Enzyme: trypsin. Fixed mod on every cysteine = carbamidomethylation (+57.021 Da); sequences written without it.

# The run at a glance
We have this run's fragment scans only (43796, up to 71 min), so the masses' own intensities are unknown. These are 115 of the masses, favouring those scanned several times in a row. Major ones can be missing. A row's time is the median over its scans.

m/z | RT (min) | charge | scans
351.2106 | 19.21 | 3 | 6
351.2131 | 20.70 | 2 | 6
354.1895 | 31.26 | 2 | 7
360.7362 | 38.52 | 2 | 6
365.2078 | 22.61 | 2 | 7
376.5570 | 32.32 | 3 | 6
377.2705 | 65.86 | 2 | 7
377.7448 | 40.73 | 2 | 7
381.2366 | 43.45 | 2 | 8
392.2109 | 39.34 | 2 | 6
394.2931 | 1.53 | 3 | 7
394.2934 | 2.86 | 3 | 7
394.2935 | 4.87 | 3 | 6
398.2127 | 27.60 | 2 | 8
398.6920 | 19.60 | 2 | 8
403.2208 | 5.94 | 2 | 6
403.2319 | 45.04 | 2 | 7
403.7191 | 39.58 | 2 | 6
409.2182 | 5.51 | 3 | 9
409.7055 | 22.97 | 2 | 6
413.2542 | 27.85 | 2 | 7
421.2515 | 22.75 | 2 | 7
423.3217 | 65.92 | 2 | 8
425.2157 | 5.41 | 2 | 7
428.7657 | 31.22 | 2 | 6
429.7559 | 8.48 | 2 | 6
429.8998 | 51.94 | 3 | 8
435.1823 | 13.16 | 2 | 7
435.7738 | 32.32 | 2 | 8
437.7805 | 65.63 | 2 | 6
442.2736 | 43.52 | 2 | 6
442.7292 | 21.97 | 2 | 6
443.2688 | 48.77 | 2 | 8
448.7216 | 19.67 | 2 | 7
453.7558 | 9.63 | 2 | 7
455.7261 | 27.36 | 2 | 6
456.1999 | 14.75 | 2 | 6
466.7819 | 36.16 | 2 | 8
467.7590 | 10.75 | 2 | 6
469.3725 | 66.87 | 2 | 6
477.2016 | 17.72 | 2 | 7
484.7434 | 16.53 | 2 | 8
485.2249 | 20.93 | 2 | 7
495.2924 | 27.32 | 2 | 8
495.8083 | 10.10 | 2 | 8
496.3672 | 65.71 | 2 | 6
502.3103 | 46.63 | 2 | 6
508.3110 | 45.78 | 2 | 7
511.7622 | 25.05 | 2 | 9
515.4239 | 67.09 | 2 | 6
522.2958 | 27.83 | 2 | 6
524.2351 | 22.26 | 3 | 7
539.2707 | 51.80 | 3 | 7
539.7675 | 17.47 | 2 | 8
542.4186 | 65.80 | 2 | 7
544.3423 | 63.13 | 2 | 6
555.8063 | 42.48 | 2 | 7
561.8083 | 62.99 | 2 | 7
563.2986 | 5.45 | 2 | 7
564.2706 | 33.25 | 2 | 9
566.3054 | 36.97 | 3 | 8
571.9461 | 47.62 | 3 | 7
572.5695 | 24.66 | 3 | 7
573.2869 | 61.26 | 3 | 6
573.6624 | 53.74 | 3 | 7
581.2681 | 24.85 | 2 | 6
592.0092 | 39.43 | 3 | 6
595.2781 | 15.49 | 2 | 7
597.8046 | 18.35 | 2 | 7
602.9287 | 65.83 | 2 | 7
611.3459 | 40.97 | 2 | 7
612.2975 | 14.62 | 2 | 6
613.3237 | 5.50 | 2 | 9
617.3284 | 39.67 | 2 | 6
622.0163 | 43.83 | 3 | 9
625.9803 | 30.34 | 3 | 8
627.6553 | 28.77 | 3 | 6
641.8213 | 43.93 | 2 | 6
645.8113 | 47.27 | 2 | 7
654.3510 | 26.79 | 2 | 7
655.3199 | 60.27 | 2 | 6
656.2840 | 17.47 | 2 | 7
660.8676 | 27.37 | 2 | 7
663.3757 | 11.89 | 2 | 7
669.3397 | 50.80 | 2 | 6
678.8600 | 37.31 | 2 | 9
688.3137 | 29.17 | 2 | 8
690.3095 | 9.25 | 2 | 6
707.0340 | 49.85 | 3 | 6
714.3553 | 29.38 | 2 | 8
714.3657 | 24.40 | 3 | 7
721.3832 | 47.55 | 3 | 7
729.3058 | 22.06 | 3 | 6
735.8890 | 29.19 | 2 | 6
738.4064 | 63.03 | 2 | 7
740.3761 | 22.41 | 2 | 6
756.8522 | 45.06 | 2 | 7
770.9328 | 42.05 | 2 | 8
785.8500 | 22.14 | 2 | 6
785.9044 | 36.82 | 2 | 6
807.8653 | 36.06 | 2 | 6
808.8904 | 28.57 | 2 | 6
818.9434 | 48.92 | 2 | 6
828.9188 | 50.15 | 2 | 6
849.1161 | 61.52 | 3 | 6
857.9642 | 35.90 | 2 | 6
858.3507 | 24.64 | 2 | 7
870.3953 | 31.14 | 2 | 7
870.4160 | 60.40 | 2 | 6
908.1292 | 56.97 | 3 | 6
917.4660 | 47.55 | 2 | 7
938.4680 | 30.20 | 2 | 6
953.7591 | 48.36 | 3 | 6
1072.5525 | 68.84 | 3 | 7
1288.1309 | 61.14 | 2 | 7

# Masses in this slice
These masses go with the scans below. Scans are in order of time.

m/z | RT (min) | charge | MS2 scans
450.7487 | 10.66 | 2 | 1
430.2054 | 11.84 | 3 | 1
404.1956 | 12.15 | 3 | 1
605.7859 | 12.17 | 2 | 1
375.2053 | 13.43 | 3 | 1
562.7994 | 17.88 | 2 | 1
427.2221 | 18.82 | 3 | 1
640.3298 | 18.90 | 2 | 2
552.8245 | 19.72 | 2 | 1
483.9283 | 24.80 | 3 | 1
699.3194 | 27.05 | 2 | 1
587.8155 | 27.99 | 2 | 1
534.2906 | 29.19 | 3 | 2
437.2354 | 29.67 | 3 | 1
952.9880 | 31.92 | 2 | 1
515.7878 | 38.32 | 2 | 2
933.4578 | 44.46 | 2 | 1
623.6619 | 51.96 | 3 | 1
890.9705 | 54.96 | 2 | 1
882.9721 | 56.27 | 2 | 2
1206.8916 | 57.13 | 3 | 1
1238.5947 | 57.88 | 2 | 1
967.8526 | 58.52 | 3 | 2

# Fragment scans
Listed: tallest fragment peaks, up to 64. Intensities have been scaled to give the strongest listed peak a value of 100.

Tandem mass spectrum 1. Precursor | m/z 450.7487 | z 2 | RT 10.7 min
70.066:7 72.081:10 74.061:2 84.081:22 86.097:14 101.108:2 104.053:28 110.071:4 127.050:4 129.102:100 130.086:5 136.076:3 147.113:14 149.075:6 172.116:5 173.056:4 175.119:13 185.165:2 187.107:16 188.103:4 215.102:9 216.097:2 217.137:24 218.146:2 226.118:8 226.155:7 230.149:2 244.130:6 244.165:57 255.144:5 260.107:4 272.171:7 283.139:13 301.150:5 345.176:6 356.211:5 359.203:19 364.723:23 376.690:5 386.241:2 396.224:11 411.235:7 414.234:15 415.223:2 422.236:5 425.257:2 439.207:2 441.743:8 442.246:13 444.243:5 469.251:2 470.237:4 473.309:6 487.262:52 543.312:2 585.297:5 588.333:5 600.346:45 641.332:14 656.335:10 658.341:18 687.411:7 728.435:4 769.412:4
Explained peaks: y1 +R (175.119), y2 +P (272.171), y3 +S (359.203), y4 +Q (487.262), y5 +L (600.346), y6 +K (728.435), y6 2+ (364.723), y7 2+ +D (422.236), b2 +GD (173.056), b3 +K (301.150), b4 +L (414.234), y2-NH3 (255.144), y4-H2O (469.251), y4-NH3 (470.237), y6-NH3 2+ (356.211), b3-H2O (283.139), b4-H2O (396.224), a4 (386.241), precursor-H2O 2+ (441.743), imm P (70.066), imm K-NH3 (84.081), imm L/I (86.097), imm K (101.108)
Best candidate: GDKLQSPR [firm]

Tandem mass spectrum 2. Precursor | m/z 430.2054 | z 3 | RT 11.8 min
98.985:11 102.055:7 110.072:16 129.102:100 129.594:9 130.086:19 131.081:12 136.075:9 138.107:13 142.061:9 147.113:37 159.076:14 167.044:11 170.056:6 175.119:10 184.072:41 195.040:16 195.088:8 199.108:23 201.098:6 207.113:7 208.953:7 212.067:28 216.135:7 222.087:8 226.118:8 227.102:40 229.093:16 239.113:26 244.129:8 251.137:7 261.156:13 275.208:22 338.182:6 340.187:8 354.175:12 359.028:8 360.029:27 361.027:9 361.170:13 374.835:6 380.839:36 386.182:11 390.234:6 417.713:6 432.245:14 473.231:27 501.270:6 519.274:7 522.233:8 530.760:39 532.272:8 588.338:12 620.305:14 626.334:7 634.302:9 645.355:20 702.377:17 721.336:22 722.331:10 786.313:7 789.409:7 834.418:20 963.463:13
Explained peaks: y1 +K (147.113), y2 +K (275.208), y2 2+ (138.107), y3 +D (390.234), y4 +E (519.274), y5 +D (634.302), y6 +S (721.336), y6 2+ (361.170), y7 +I (834.418), y7 2+ (417.713), y8 +E (963.463), y9 2+ +P (530.760), y9 3+ (354.175), b2 +NN (229.093), y1-H2O (129.102), y1-NH3 (130.086), y2-NH3 2+ (129.594), y4-H2O (501.270), y4-H2O 2+ (251.137), y8-H2O 2+ (473.231), b2-NH3 (212.067), a2 (201.098), PEI internal (340.187), imm E (102.055)
Best candidate: NNPEISDEDKK [firm]

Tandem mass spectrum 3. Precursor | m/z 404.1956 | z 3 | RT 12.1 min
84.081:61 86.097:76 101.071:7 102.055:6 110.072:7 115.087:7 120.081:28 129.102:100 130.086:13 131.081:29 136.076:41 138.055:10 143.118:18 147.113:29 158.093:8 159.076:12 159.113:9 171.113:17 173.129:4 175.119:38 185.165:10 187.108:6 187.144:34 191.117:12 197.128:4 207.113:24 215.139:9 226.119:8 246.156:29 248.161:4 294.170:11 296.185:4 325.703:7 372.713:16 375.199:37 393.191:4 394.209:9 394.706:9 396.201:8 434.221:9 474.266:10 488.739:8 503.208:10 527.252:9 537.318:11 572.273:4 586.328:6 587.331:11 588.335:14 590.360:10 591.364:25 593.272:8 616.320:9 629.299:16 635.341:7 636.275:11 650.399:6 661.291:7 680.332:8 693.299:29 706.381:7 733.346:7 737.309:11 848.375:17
Explained peaks: y1 +R (175.119), y2 +A (246.156), y3 +E (375.199), y4 +V (474.266), y7 +GSD (733.346), y8 +D (848.375), y9 2+ +K (488.739), b7 (737.309), y1-NH3 (158.093), y5-NH3 (572.273), a2 (207.113), imm K-NH3 (84.081), imm E (102.055), imm Y (136.076)
Best candidate: AYKDGSDVEAR [firm]

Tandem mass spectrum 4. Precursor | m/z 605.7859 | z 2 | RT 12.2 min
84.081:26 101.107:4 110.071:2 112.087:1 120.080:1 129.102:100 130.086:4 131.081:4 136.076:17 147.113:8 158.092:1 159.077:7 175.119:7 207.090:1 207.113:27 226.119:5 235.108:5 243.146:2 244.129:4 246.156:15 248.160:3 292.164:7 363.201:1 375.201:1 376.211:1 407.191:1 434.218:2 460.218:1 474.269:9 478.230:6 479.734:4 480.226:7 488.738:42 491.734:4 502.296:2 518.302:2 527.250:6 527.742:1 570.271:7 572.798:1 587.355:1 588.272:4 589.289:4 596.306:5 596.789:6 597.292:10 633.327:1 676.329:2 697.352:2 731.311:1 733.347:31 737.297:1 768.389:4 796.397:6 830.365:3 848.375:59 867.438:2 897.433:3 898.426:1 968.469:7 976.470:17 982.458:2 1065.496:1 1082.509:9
The same neutral mass as scan 3, at another charge and at about the same time. Shared peaks include scan 3's y1, y2, y3, y4, y7, y8 and y9 2+.
Explained peaks: y1 +R (175.119), y2 +A (246.156), y3 +E (375.201), y4 +V (474.269), y5 +D (589.289), y6 +S (676.329), y7 +G (733.347), y8 +D (848.375), y9 +K (976.470), y9 2+ (488.738), y10 2+ +Y (570.271), b2 +AY (235.108), b3 +K (363.201), b4 +D (478.230), y1-NH3 (158.092), y8-H2O (830.365), y9-H2O 2+ (479.734), y9-NH3 2+ (480.226), b4-H2O (460.218), a2 (207.113), precursor-H2O 2+ (596.789), KD internal (244.129), YK internal (292.164), YKD internal (407.191), imm K-NH3 (84.081), imm K (101.107), imm R-NH3 (112.087), imm Y (136.076)
Best candidate: AYKDGSDVEAR [firm]
Another precursor seems to contribute: SAADAYDKNTR (2+), giving b2 (159.077), y4 (518.302), y6 (796.397), y7 (867.438), y8 (982.458)

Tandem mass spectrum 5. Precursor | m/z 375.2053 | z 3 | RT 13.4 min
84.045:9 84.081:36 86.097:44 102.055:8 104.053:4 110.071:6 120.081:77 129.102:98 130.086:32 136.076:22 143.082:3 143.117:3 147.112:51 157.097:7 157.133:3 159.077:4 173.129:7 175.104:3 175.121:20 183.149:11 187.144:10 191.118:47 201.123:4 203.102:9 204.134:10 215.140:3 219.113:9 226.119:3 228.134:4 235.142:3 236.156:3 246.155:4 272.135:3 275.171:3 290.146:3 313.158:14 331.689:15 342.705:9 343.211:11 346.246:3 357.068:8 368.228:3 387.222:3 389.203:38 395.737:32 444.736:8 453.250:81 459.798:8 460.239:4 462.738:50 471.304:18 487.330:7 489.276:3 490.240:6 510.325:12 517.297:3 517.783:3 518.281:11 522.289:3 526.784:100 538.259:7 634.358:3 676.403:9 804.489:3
Explained peaks: y1 +K (147.112), y4 +PAR (471.304), y4 2+ (236.156), y6 2+ +RY (395.737), y7 2+ +D (453.250), y8 2+ +F (526.784), b2 +AF (219.113), b4 +DR (490.240), y1-H2O (129.102), y1-NH3 (130.086), y6-NH3 2+ (387.222), y7-NH3 2+ (444.736), y8-H2O 2+ (517.783), a2 (191.118), DR internal (272.135), imm K-NH3 (84.081), imm F (120.081), imm Y (136.076)
Best candidate: AFDRYPARK [firm]

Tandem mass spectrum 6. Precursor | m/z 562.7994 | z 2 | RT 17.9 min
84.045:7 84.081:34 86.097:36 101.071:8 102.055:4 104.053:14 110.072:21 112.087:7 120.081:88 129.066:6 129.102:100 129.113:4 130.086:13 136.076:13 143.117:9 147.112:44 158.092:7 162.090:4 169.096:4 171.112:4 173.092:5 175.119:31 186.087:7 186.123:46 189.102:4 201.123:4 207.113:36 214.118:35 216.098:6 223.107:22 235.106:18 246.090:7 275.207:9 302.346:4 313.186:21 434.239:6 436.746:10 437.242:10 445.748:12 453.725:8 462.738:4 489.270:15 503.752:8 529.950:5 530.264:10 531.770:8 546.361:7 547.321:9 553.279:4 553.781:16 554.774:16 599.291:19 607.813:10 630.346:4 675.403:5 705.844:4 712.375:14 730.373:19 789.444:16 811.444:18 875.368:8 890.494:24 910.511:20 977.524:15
Explained peaks: y1 +K (147.112), y2 +K (275.207), y5 +SAL (546.361), y6 +E (675.403), y7 +N (789.444), y8 +T (890.494), y8 2+ (445.748), y9 +S (977.524), y9 2+ (489.270), b2 +FS (235.106), y1-H2O (129.102), y1-NH3 (130.086), y8-H2O 2+ (436.746), y8-NH3 2+ (437.242), a2 (207.113), imm E-H2O (84.045), imm K-NH3 (84.081), imm L/I (86.097), imm E (102.055), imm F (120.081)
Best candidate: FSTNESALKK [good]

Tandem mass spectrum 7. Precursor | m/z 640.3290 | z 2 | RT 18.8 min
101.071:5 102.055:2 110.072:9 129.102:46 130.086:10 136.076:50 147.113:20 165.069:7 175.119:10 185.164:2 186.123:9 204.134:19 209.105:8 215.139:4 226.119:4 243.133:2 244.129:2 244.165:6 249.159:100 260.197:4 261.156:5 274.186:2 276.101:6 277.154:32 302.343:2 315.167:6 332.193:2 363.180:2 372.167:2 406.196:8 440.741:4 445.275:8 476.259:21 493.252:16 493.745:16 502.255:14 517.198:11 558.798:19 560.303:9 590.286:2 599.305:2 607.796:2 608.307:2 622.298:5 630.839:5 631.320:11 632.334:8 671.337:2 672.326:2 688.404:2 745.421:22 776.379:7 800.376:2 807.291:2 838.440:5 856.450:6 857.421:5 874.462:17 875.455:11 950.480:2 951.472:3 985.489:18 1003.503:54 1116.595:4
Explained peaks: none
Best candidate: unassigned

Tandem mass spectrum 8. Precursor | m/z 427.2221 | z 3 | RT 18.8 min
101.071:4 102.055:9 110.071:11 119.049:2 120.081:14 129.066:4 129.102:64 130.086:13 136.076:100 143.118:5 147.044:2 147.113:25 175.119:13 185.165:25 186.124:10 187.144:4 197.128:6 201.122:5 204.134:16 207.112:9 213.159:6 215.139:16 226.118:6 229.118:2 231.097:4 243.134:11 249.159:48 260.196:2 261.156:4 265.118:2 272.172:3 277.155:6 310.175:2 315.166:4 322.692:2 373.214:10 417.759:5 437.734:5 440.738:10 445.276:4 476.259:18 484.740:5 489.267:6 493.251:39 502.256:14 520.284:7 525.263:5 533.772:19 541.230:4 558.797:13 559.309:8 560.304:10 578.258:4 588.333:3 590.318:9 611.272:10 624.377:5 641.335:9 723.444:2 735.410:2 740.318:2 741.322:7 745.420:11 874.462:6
Explained peaks: none
Best candidate: unknown

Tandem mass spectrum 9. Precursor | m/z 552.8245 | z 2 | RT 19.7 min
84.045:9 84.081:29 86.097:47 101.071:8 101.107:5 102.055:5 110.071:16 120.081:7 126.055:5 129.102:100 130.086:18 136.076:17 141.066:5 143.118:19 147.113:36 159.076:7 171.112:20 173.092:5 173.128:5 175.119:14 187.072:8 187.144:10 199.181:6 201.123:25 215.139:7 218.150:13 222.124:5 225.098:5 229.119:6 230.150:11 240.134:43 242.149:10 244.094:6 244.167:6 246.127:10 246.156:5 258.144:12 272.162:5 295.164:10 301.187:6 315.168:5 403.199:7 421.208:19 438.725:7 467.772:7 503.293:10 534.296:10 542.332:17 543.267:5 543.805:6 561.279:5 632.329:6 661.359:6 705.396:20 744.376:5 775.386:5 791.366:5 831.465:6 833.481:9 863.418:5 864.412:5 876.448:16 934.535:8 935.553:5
Explained peaks: y1 +K (147.113), y2 +A (218.150), y5 +PNI (542.332), y6 +Y (705.396), y7 +K (833.481), y8 +T (934.535), y8 2+ (467.772), y9 2+ +A (503.293), b2 +VA (171.112), b3 +T (272.162), y1-H2O (129.102), y1-NH3 (130.086), y2-NH3 (201.123), a2 (143.118), a3 (244.167), ATK internal (301.187), imm K-NH3 (84.081), imm L/I (86.097), imm K (101.107), imm Y (136.076)
Best candidate: VATKYPNIAK [firm]

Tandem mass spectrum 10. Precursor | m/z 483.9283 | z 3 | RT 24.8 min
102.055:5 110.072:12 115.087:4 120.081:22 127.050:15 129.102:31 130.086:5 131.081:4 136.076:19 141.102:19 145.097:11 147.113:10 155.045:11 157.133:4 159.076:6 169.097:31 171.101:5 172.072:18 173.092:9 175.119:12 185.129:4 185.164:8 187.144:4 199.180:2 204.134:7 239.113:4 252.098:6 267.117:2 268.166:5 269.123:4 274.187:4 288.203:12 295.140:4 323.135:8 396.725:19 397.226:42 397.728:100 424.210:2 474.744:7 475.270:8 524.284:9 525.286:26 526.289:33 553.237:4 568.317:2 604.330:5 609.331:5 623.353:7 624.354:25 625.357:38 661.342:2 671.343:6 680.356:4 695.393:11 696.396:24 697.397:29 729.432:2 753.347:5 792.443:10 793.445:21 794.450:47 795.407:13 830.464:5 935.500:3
Explained peaks: none
Best candidate: not identified

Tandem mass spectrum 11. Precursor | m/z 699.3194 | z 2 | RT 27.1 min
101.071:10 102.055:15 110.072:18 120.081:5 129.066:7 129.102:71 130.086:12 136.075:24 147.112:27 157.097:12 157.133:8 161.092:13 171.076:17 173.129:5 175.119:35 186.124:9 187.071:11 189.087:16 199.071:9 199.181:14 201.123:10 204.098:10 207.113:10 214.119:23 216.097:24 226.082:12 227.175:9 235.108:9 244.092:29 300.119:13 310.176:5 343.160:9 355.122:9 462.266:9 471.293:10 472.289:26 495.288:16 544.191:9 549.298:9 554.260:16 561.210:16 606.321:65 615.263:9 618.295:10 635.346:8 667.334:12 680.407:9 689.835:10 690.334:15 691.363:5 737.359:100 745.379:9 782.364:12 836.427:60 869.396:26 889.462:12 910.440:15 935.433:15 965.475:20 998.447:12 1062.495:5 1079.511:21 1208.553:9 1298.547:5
Explained peaks: y1 +R (175.119), y4 +SSI (462.266), y5 +S (549.298), y6 +G (606.321), y7 +M (737.359), y8 +V (836.427), y9 +E (965.475), y10 +N (1079.511), y11 +E (1208.553), b2 +TS (189.087), b5 +ENE (561.210), y10-NH3 (1062.495), b2-H2O (171.076), b3-H2O (300.119), b5-NH3 (544.191), a2 (161.092), NEV internal (343.160), imm E (102.055)
Best candidate: TSENEVMGSSSIR at M+1 [firm]

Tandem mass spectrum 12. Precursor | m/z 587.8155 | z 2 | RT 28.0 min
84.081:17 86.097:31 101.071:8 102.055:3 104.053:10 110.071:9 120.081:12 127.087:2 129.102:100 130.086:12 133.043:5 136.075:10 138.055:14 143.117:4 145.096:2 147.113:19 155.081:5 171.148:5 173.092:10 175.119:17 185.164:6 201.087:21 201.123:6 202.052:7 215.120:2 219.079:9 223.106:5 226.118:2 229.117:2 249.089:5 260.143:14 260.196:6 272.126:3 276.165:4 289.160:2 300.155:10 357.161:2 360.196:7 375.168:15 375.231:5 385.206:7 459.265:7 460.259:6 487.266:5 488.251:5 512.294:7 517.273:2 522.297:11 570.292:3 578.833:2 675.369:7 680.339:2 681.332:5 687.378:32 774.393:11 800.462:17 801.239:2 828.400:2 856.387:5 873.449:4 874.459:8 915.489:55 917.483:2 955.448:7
Explained peaks: y1 +R (175.119), y3 +GG (289.160), y4 +A (360.196), y5 +V (459.265), y7 +VE (687.378), y8 +I (800.462), y9 +D (915.489), y10 2+ +K (522.297), b2 +MK (260.143), b3 +D (375.168), b4 +I (488.251), b3-H2O (357.161), b5-NH3 (570.292), a4 (460.259), EVA internal (300.155), imm K-NH3 (84.081), imm L/I (86.097), imm E (102.055), imm M (104.053)
Best candidate: MKDIVEVAGGR [firm]

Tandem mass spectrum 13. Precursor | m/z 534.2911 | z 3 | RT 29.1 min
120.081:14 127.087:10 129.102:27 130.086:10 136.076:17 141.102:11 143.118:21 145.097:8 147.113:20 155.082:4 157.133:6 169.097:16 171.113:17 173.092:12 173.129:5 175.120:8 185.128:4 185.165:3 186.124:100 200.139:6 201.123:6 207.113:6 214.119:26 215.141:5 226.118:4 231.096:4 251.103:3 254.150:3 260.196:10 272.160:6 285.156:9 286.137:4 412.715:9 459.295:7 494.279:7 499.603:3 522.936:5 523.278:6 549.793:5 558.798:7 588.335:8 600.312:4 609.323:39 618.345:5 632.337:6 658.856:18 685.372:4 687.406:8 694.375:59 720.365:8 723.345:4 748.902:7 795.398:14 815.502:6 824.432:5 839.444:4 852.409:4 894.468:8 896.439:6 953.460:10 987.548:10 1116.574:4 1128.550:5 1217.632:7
Explained peaks: y1 +K (147.113), y2 +I (260.196), y4 +AQ (459.295), y5 +E (588.335), y6 +V (687.406), y7 +K (815.502), y9 +GD (987.548), y9 2+ (494.279), y10 2+ +E (558.798), y11 +T (1217.632), y11 2+ (609.323), y12 2+ +V (658.856), y13 2+ +A (694.375), b2 +NV (214.119), b3 +A (285.156), y1-H2O (129.102), y1-NH3 (130.086), y10-H2O 2+ (549.793), y11-H2O 2+ (600.312), y13-H2O 2+ (685.372), b9-H2O (896.439), a2 (186.124), VA-CO internal (143.118), VA internal (171.113), VT-CO internal (173.129), VT internal (201.123), TE internal (231.096), AVT-H2O internal (254.150), AVT internal (272.160)
Best candidate: NVAVTEGDKVEAQIK [firm]

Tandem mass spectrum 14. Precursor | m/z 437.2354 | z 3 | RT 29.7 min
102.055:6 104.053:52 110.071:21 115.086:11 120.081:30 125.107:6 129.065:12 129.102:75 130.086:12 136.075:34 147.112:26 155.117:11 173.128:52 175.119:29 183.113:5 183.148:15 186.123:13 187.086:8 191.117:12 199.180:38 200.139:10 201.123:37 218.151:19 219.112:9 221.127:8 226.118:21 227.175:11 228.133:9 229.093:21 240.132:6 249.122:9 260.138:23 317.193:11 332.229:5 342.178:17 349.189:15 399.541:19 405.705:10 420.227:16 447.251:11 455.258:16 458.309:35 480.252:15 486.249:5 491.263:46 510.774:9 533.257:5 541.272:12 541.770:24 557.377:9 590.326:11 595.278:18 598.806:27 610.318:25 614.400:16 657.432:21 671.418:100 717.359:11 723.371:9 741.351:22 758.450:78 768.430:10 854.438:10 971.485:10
Explained peaks: y1 +R (175.119), y3 +AA (317.193), y4 +Y (480.252), y5 +D (595.278), y6 +K (723.371), y8 +TF (971.485), y8 2+ (486.249), y10 2+ +PQ (598.806), y9-H2O 2+ (541.272), y9-NH3 2+ (541.770), a2 (183.148), imm F (120.081), imm Y (136.075)
Best candidate: LPQTFKDYAAR [firm]

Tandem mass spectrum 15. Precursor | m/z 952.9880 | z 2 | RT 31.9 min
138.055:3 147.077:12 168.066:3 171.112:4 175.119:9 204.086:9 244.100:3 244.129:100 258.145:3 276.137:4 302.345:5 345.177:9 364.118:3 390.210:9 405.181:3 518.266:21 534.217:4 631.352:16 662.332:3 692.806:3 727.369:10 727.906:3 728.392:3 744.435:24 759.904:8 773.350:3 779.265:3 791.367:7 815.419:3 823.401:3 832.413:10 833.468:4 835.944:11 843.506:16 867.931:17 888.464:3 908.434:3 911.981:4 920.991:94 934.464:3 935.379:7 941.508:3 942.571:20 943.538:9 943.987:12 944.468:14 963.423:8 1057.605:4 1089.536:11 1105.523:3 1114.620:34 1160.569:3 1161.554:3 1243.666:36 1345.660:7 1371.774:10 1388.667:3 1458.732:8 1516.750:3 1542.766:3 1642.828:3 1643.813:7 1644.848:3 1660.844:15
Explained peaks: y1 +R (175.119), y3 +NT (390.210), y4 +Q (518.266), y5 +L (631.352), y6 +L (744.435), y7 +V (843.506), y8 +V (942.571), y9 +D (1057.605), y10 +G (1114.620), y11 +E (1243.666), y12 +K (1371.774), y13 2+ +M[+15.9949] (759.904), y15 2+ +SE (867.931), b2 +AV (171.112), b3 +S (258.145), b5 +EM[+15.9949] (534.217), b7 +KE (791.367), b9 +GD (963.423), b11 +VV (1161.554), b15 2+ (815.419), y13-CH4SO 2+ (727.906), y15-CH4SO 2+ (835.944), b7-H2O (773.350), precursor-CH4SO 2+ (920.991), precursor-H2O 2+ (943.987), precursor-NH3 2+ (944.468), M[+15.9949]K internal (276.137), SEM[+15.9949] internal (364.118), EM[+15.9949]K internal (405.181)
Best candidate: AVSEM[+15.9949]KEGDVVLLQNTR [firm]

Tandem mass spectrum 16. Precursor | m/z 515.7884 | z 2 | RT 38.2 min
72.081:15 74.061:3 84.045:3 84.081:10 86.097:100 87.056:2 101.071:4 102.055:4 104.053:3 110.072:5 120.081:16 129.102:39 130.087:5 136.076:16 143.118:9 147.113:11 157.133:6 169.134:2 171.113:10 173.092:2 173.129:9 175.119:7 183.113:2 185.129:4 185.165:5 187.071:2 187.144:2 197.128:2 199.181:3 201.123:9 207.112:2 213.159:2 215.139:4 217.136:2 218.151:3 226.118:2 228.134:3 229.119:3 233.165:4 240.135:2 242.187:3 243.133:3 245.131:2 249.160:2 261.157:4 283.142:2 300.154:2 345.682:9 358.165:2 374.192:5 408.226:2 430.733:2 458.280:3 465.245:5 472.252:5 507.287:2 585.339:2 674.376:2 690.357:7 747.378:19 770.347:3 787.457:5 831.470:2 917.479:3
Explained peaks: y1 +K (147.113), y3 +GG (261.157), y4 +F (408.226), y5 +G (465.245), y7 +PQ (690.357), y7 2+ (345.682), y8 +G (747.378), y8 2+ (374.192), y9 2+ +I (430.733), y10 +G (917.479), b2 +LG (171.113), y1-H2O (129.102), y1-NH3 (130.087), a2 (143.118), PQ internal (226.118), GIG internal (228.134), GPQ internal (283.142), imm Q-NH3 (84.045), imm K-NH3 (84.081), imm L/I (86.097), imm Q (101.071), imm F (120.081)
Best candidate: LGIGPQGFGGK [firm]

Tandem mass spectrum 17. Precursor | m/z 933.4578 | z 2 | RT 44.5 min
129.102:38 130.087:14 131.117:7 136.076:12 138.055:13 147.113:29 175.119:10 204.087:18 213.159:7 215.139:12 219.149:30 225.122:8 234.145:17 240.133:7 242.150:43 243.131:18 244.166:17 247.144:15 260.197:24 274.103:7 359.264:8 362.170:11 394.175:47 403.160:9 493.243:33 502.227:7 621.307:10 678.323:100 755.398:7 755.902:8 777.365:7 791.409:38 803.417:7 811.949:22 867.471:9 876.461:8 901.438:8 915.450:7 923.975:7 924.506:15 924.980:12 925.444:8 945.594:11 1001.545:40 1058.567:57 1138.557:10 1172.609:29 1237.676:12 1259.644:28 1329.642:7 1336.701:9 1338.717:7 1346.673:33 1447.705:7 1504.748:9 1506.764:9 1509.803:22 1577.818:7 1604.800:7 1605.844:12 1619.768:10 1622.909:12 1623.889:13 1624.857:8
Explained peaks: y1 +K (147.113), y2 +S (234.145), y3 +C (394.175), y4 +V (493.243), y5 +Q (621.307), y6 +G (678.323), y7 +L (791.409), y9 +PL (1001.545), y10 +G (1058.567), y11 +N (1172.609), y12 +S (1259.644), y13 +S (1346.673), y15 +GT (1504.748), y16 +D (1619.768), b2 +VF (247.144), b3 +D (362.170), y1-H2O (129.102), y1-NH3 (130.087), y13-NH3 (1329.642), b5-H2O (502.227), a2 (219.149), DGT internal (274.103)
Best candidate: VFDGTSSNGPLLGQVCSK [firm]

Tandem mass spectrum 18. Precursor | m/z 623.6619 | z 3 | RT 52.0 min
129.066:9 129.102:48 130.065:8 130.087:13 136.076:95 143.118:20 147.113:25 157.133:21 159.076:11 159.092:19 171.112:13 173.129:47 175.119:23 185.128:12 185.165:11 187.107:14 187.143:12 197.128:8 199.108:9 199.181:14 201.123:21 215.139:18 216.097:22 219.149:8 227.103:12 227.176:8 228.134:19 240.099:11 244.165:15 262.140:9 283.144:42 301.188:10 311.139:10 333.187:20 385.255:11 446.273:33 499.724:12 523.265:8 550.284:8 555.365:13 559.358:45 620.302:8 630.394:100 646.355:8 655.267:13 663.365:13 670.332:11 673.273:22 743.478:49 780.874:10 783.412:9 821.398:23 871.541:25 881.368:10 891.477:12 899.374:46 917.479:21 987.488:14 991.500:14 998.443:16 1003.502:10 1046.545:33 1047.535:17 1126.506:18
Explained peaks: y1 +R (175.119), y3 +SA (333.187), y4 +L (446.273), y5 +I (559.358), y6 +A (630.394), y7 +I (743.478), y8 +Q (871.541), b2 +TP (199.108), b7 (673.273), b9 +PE (899.374), b10 +V (998.443), b11 +Q (1126.506), b7-H2O (655.267), b9-H2O (881.368), a2 (171.112)
Best candidate: TPNDTGSPEVQIAILSAR [firm]

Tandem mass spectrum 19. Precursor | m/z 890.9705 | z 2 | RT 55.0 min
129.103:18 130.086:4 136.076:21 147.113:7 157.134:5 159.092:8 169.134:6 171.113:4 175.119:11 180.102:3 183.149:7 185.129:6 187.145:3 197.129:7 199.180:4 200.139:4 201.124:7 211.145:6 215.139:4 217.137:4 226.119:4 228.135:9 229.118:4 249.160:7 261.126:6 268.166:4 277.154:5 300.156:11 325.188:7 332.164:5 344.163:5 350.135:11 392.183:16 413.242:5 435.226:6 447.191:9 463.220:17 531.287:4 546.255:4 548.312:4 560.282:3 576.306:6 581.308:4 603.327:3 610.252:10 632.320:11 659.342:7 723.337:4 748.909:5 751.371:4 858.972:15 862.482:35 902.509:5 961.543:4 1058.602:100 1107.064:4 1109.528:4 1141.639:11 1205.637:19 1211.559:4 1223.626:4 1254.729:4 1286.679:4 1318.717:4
Explained peaks: y1 +R (175.119), y5 (581.308), y8 +PAL (862.482), y9 +V (961.543), y10 +P (1058.602), y11 +M[+15.9949] (1205.637), y11 2+ (603.327), y12 +L (1318.717), b2 +IY (277.154), b3 +D (392.183), b4 +A (463.220), b5 +L (576.306), b6 +M[+15.9949] (723.337), y11-CH4SO (1141.639), y12-CH4SO (1254.729), b6-CH4SO (659.342), a2 (249.160), a4 (435.226), a5 (548.312), precursor-CH4SO 2+ (858.972), AL-CO internal (157.134), PV-CO internal (169.134), AL internal (185.129), PV internal (197.129), LS internal (201.124), LM[+15.9949] internal (261.126), VPA internal (268.166), DAL internal (300.156), ALM[+15.9949] internal (332.164), M[+15.9949]PV internal (344.163), YDA internal (350.135), DALM[+15.9949] internal (447.191), imm Y (136.076)
Best candidate: IYDALM[+15.9949]PVPALSFATR [firm]

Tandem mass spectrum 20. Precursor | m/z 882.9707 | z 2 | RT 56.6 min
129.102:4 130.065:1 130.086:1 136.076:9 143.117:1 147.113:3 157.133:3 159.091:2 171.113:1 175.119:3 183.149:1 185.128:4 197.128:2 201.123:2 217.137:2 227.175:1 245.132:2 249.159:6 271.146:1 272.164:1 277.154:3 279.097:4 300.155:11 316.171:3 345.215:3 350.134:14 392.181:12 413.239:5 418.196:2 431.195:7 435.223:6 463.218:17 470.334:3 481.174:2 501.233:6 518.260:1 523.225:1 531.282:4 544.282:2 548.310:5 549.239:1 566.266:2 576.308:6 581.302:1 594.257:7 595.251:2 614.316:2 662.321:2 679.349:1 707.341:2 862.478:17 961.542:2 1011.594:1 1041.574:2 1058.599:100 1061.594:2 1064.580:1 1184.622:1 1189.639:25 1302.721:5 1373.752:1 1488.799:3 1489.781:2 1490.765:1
Compared with scan 19, the neutral mass is about 16.00 Da lighter. Recurring here: scan 19's b3, b4, b5, y1, y5, y8, y9 and y10. Shifted by that mass: that scan's b6 to 707.341, y11 to 1189.639, y12 to 1302.721.
Explained peaks: y1 +R (175.119), y5 (581.302), y8 +PAL (862.478), y9 +V (961.542), y10 +P (1058.599), y11 +M (1189.639), y12 +L (1302.721), y13 +A (1373.752), y14 +D (1488.799), b2 +IY (277.154), b3 +D (392.181), b4 +A (463.218), b5 +L (576.308), b6 +M (707.341), b14 (1489.781), y10-NH3 (1041.574), a2 (249.159), a4 (435.223), a5 (548.310), a6 (679.349), AL-CO internal (157.133), AL internal (185.128), PV internal (197.128), LS internal (201.123), LM-CO internal (217.137), LM internal (245.132), YD internal (279.097), DAL internal (300.155), ALM internal (316.171), YDA internal (350.134), DALM internal (431.195), imm Y (136.076)
Best candidate: IYDALMPVPALSFATR [firm]

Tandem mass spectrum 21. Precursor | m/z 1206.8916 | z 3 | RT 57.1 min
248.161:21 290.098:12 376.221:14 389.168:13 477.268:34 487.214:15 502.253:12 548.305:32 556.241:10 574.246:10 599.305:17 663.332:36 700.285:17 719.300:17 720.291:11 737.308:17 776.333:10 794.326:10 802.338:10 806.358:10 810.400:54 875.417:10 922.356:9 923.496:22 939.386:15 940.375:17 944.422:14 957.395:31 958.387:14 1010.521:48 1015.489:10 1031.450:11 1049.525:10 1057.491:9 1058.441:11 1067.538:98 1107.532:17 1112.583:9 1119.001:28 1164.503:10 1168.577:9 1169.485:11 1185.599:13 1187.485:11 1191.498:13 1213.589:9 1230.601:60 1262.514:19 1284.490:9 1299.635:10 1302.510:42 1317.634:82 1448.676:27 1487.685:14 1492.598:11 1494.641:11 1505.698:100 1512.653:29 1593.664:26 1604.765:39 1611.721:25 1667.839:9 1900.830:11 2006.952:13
Explained peaks: y2 +TK (248.161), y3 +Q (376.221), y4 +T (477.268), y5 +A (548.305), y6 +D (663.332), y7 +F (810.400), y9 +SL (1010.521), y10 +G (1067.538), y11 +Y (1230.601), y12 +S (1317.634), y13 +M (1448.676), y14 +G (1505.698), y15 +V (1604.765), y19 (2006.952), b5 (487.214), b6 +S (574.246), b7 +Y (737.308), b8 +G (794.326), b9 +Y (957.395), b10 +T (1058.441), b11 +E (1187.485), b12 +D (1302.510), b14 +PI (1512.653), b15 +V (1611.721), y10-H2O (1049.525), y12-H2O (1299.635), y14-H2O (1487.685), b6-H2O (556.241), b7-H2O (719.300), b7-NH3 (720.291), b9-H2O (939.386), b9-NH3 (940.375), b11-H2O (1169.485), b14-H2O (1494.641), SSD internal (290.098), VSSD internal (389.168), PIVSSD internal (599.305)
Best candidate: AATNESYGYTEDPIVSSDIVGMSYGSLFDATQTK at M+1 [firm]

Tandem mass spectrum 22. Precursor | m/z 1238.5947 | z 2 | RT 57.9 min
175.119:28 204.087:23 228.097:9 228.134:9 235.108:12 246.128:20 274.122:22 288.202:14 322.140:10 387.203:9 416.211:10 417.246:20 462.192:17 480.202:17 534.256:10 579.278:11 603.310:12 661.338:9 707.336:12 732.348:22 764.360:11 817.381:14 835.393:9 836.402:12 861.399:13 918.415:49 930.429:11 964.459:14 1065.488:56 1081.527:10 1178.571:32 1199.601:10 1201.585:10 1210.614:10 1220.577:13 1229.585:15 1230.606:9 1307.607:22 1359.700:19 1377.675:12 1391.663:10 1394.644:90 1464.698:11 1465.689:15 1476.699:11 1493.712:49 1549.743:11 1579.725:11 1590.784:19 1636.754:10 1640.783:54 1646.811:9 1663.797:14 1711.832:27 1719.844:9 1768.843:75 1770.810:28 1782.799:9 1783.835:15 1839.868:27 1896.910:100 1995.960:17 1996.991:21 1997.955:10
Explained peaks: y1 +R (175.119), y2 +L (288.202), y3 +E (417.246), y5 +AD (603.310), y6 +E (732.348), y7 +E (861.399), y8 +G (918.415), y9 +F (1065.488), y10 +I (1178.571), y11 +E (1307.607), y12 +S (1394.644), y13 +V (1493.712), y14 +F (1640.783), y15 +A (1711.832), y16 +G (1768.843), y17 +A (1839.868), y18 +G (1896.910), y19 +V (1995.960), b2 +AY (235.108), b3 +S (322.140), b5 +SA (480.202), b6 +V (579.278), b8 +GA (707.336), b9 +G (764.360), b10 +A (835.393), b12 +FV (1081.527), y13-NH3 (1476.699), b5-H2O (462.192), b10-H2O (817.381), b11-H2O (964.459), precursor-NH3 2+ (1229.585), AVG internal (228.134), b10 isotope (836.402)
Best candidate: AYSSAVGAGAFVSEIFGEEADELR at M+1 [firm]

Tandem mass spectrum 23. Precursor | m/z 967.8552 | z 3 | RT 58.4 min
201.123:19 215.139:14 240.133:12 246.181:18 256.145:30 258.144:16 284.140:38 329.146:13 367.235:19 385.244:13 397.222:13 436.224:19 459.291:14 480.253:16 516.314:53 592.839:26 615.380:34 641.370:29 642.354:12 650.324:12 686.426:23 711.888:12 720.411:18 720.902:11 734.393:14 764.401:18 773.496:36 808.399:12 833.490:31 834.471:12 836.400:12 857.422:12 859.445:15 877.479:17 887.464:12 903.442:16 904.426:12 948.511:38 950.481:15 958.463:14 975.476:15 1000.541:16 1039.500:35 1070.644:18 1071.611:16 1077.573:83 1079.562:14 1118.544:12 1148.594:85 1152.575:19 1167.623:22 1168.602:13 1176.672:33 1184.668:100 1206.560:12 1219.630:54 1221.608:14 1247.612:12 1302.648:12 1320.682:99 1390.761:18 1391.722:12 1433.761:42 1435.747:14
Explained peaks: y2 +VK (246.181), y4 +NV (459.291), y5 +G (516.314), y6 +V (615.380), y7 +A (686.426), y8 +F (833.490), y9 +D (948.511), y10 +E (1077.573), y11 +A (1148.594), y12 +A (1219.630), y13 +T (1320.682), y14 +L (1433.761), b4 (385.244), b7 +LKF (773.496), b11 (1184.668), b11 2+ (592.839), b12 2+ +P (641.370), b13 2+ +W (734.393), y13-H2O (1302.648), b4-H2O (367.235), b11-NH3 (1167.623), LS internal (201.123), LT internal (215.139), PW-CO internal (256.145), PW internal (284.140), PWL internal (397.222)
Best candidate: IALSLKFPEANPWLTAAEDFAVGNVVK at M+1 [firm]

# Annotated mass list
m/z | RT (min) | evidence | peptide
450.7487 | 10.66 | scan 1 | GDKLQSPR
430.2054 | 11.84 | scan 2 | NNPEISDEDKK
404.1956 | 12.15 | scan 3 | AYKDGSDVEAR
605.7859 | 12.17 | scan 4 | AYKDGSDVEAR
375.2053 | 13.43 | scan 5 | AFDRYPARK
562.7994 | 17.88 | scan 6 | FSTNESALKK
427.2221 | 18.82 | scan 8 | unknown
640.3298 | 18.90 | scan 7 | unknown
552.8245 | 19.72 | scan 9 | VATKYPNIAK
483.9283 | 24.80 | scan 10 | unknown
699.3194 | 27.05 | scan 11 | TSENEVMGSSSIR at M+1
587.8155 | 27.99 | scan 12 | MKDIVEVAGGR
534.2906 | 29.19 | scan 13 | NVAVTEGDKVEAQIK
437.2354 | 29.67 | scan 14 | LPQTFKDYAAR
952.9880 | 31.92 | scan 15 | AVSEM[+15.9949]KEGDVVLLQNTR
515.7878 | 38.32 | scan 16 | LGIGPQGFGGK
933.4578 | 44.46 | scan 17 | VFDGTSSNGPLLGQVCSK
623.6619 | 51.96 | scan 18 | TPNDTGSPEVQIAILSAR
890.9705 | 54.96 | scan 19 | IYDALM[+15.9949]PVPALSFATR
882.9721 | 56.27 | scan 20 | IYDALMPVPALSFATR
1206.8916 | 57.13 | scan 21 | AATNESYGYTEDPIVSSDIVGMSYGSLFDATQTK at M+1
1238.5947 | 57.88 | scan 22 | AYSSAVGAGAFVSEIFGEEADELR at M+1
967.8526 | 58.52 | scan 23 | IALSLKFPEANPWLTAAEDFAVGNVVK at M+1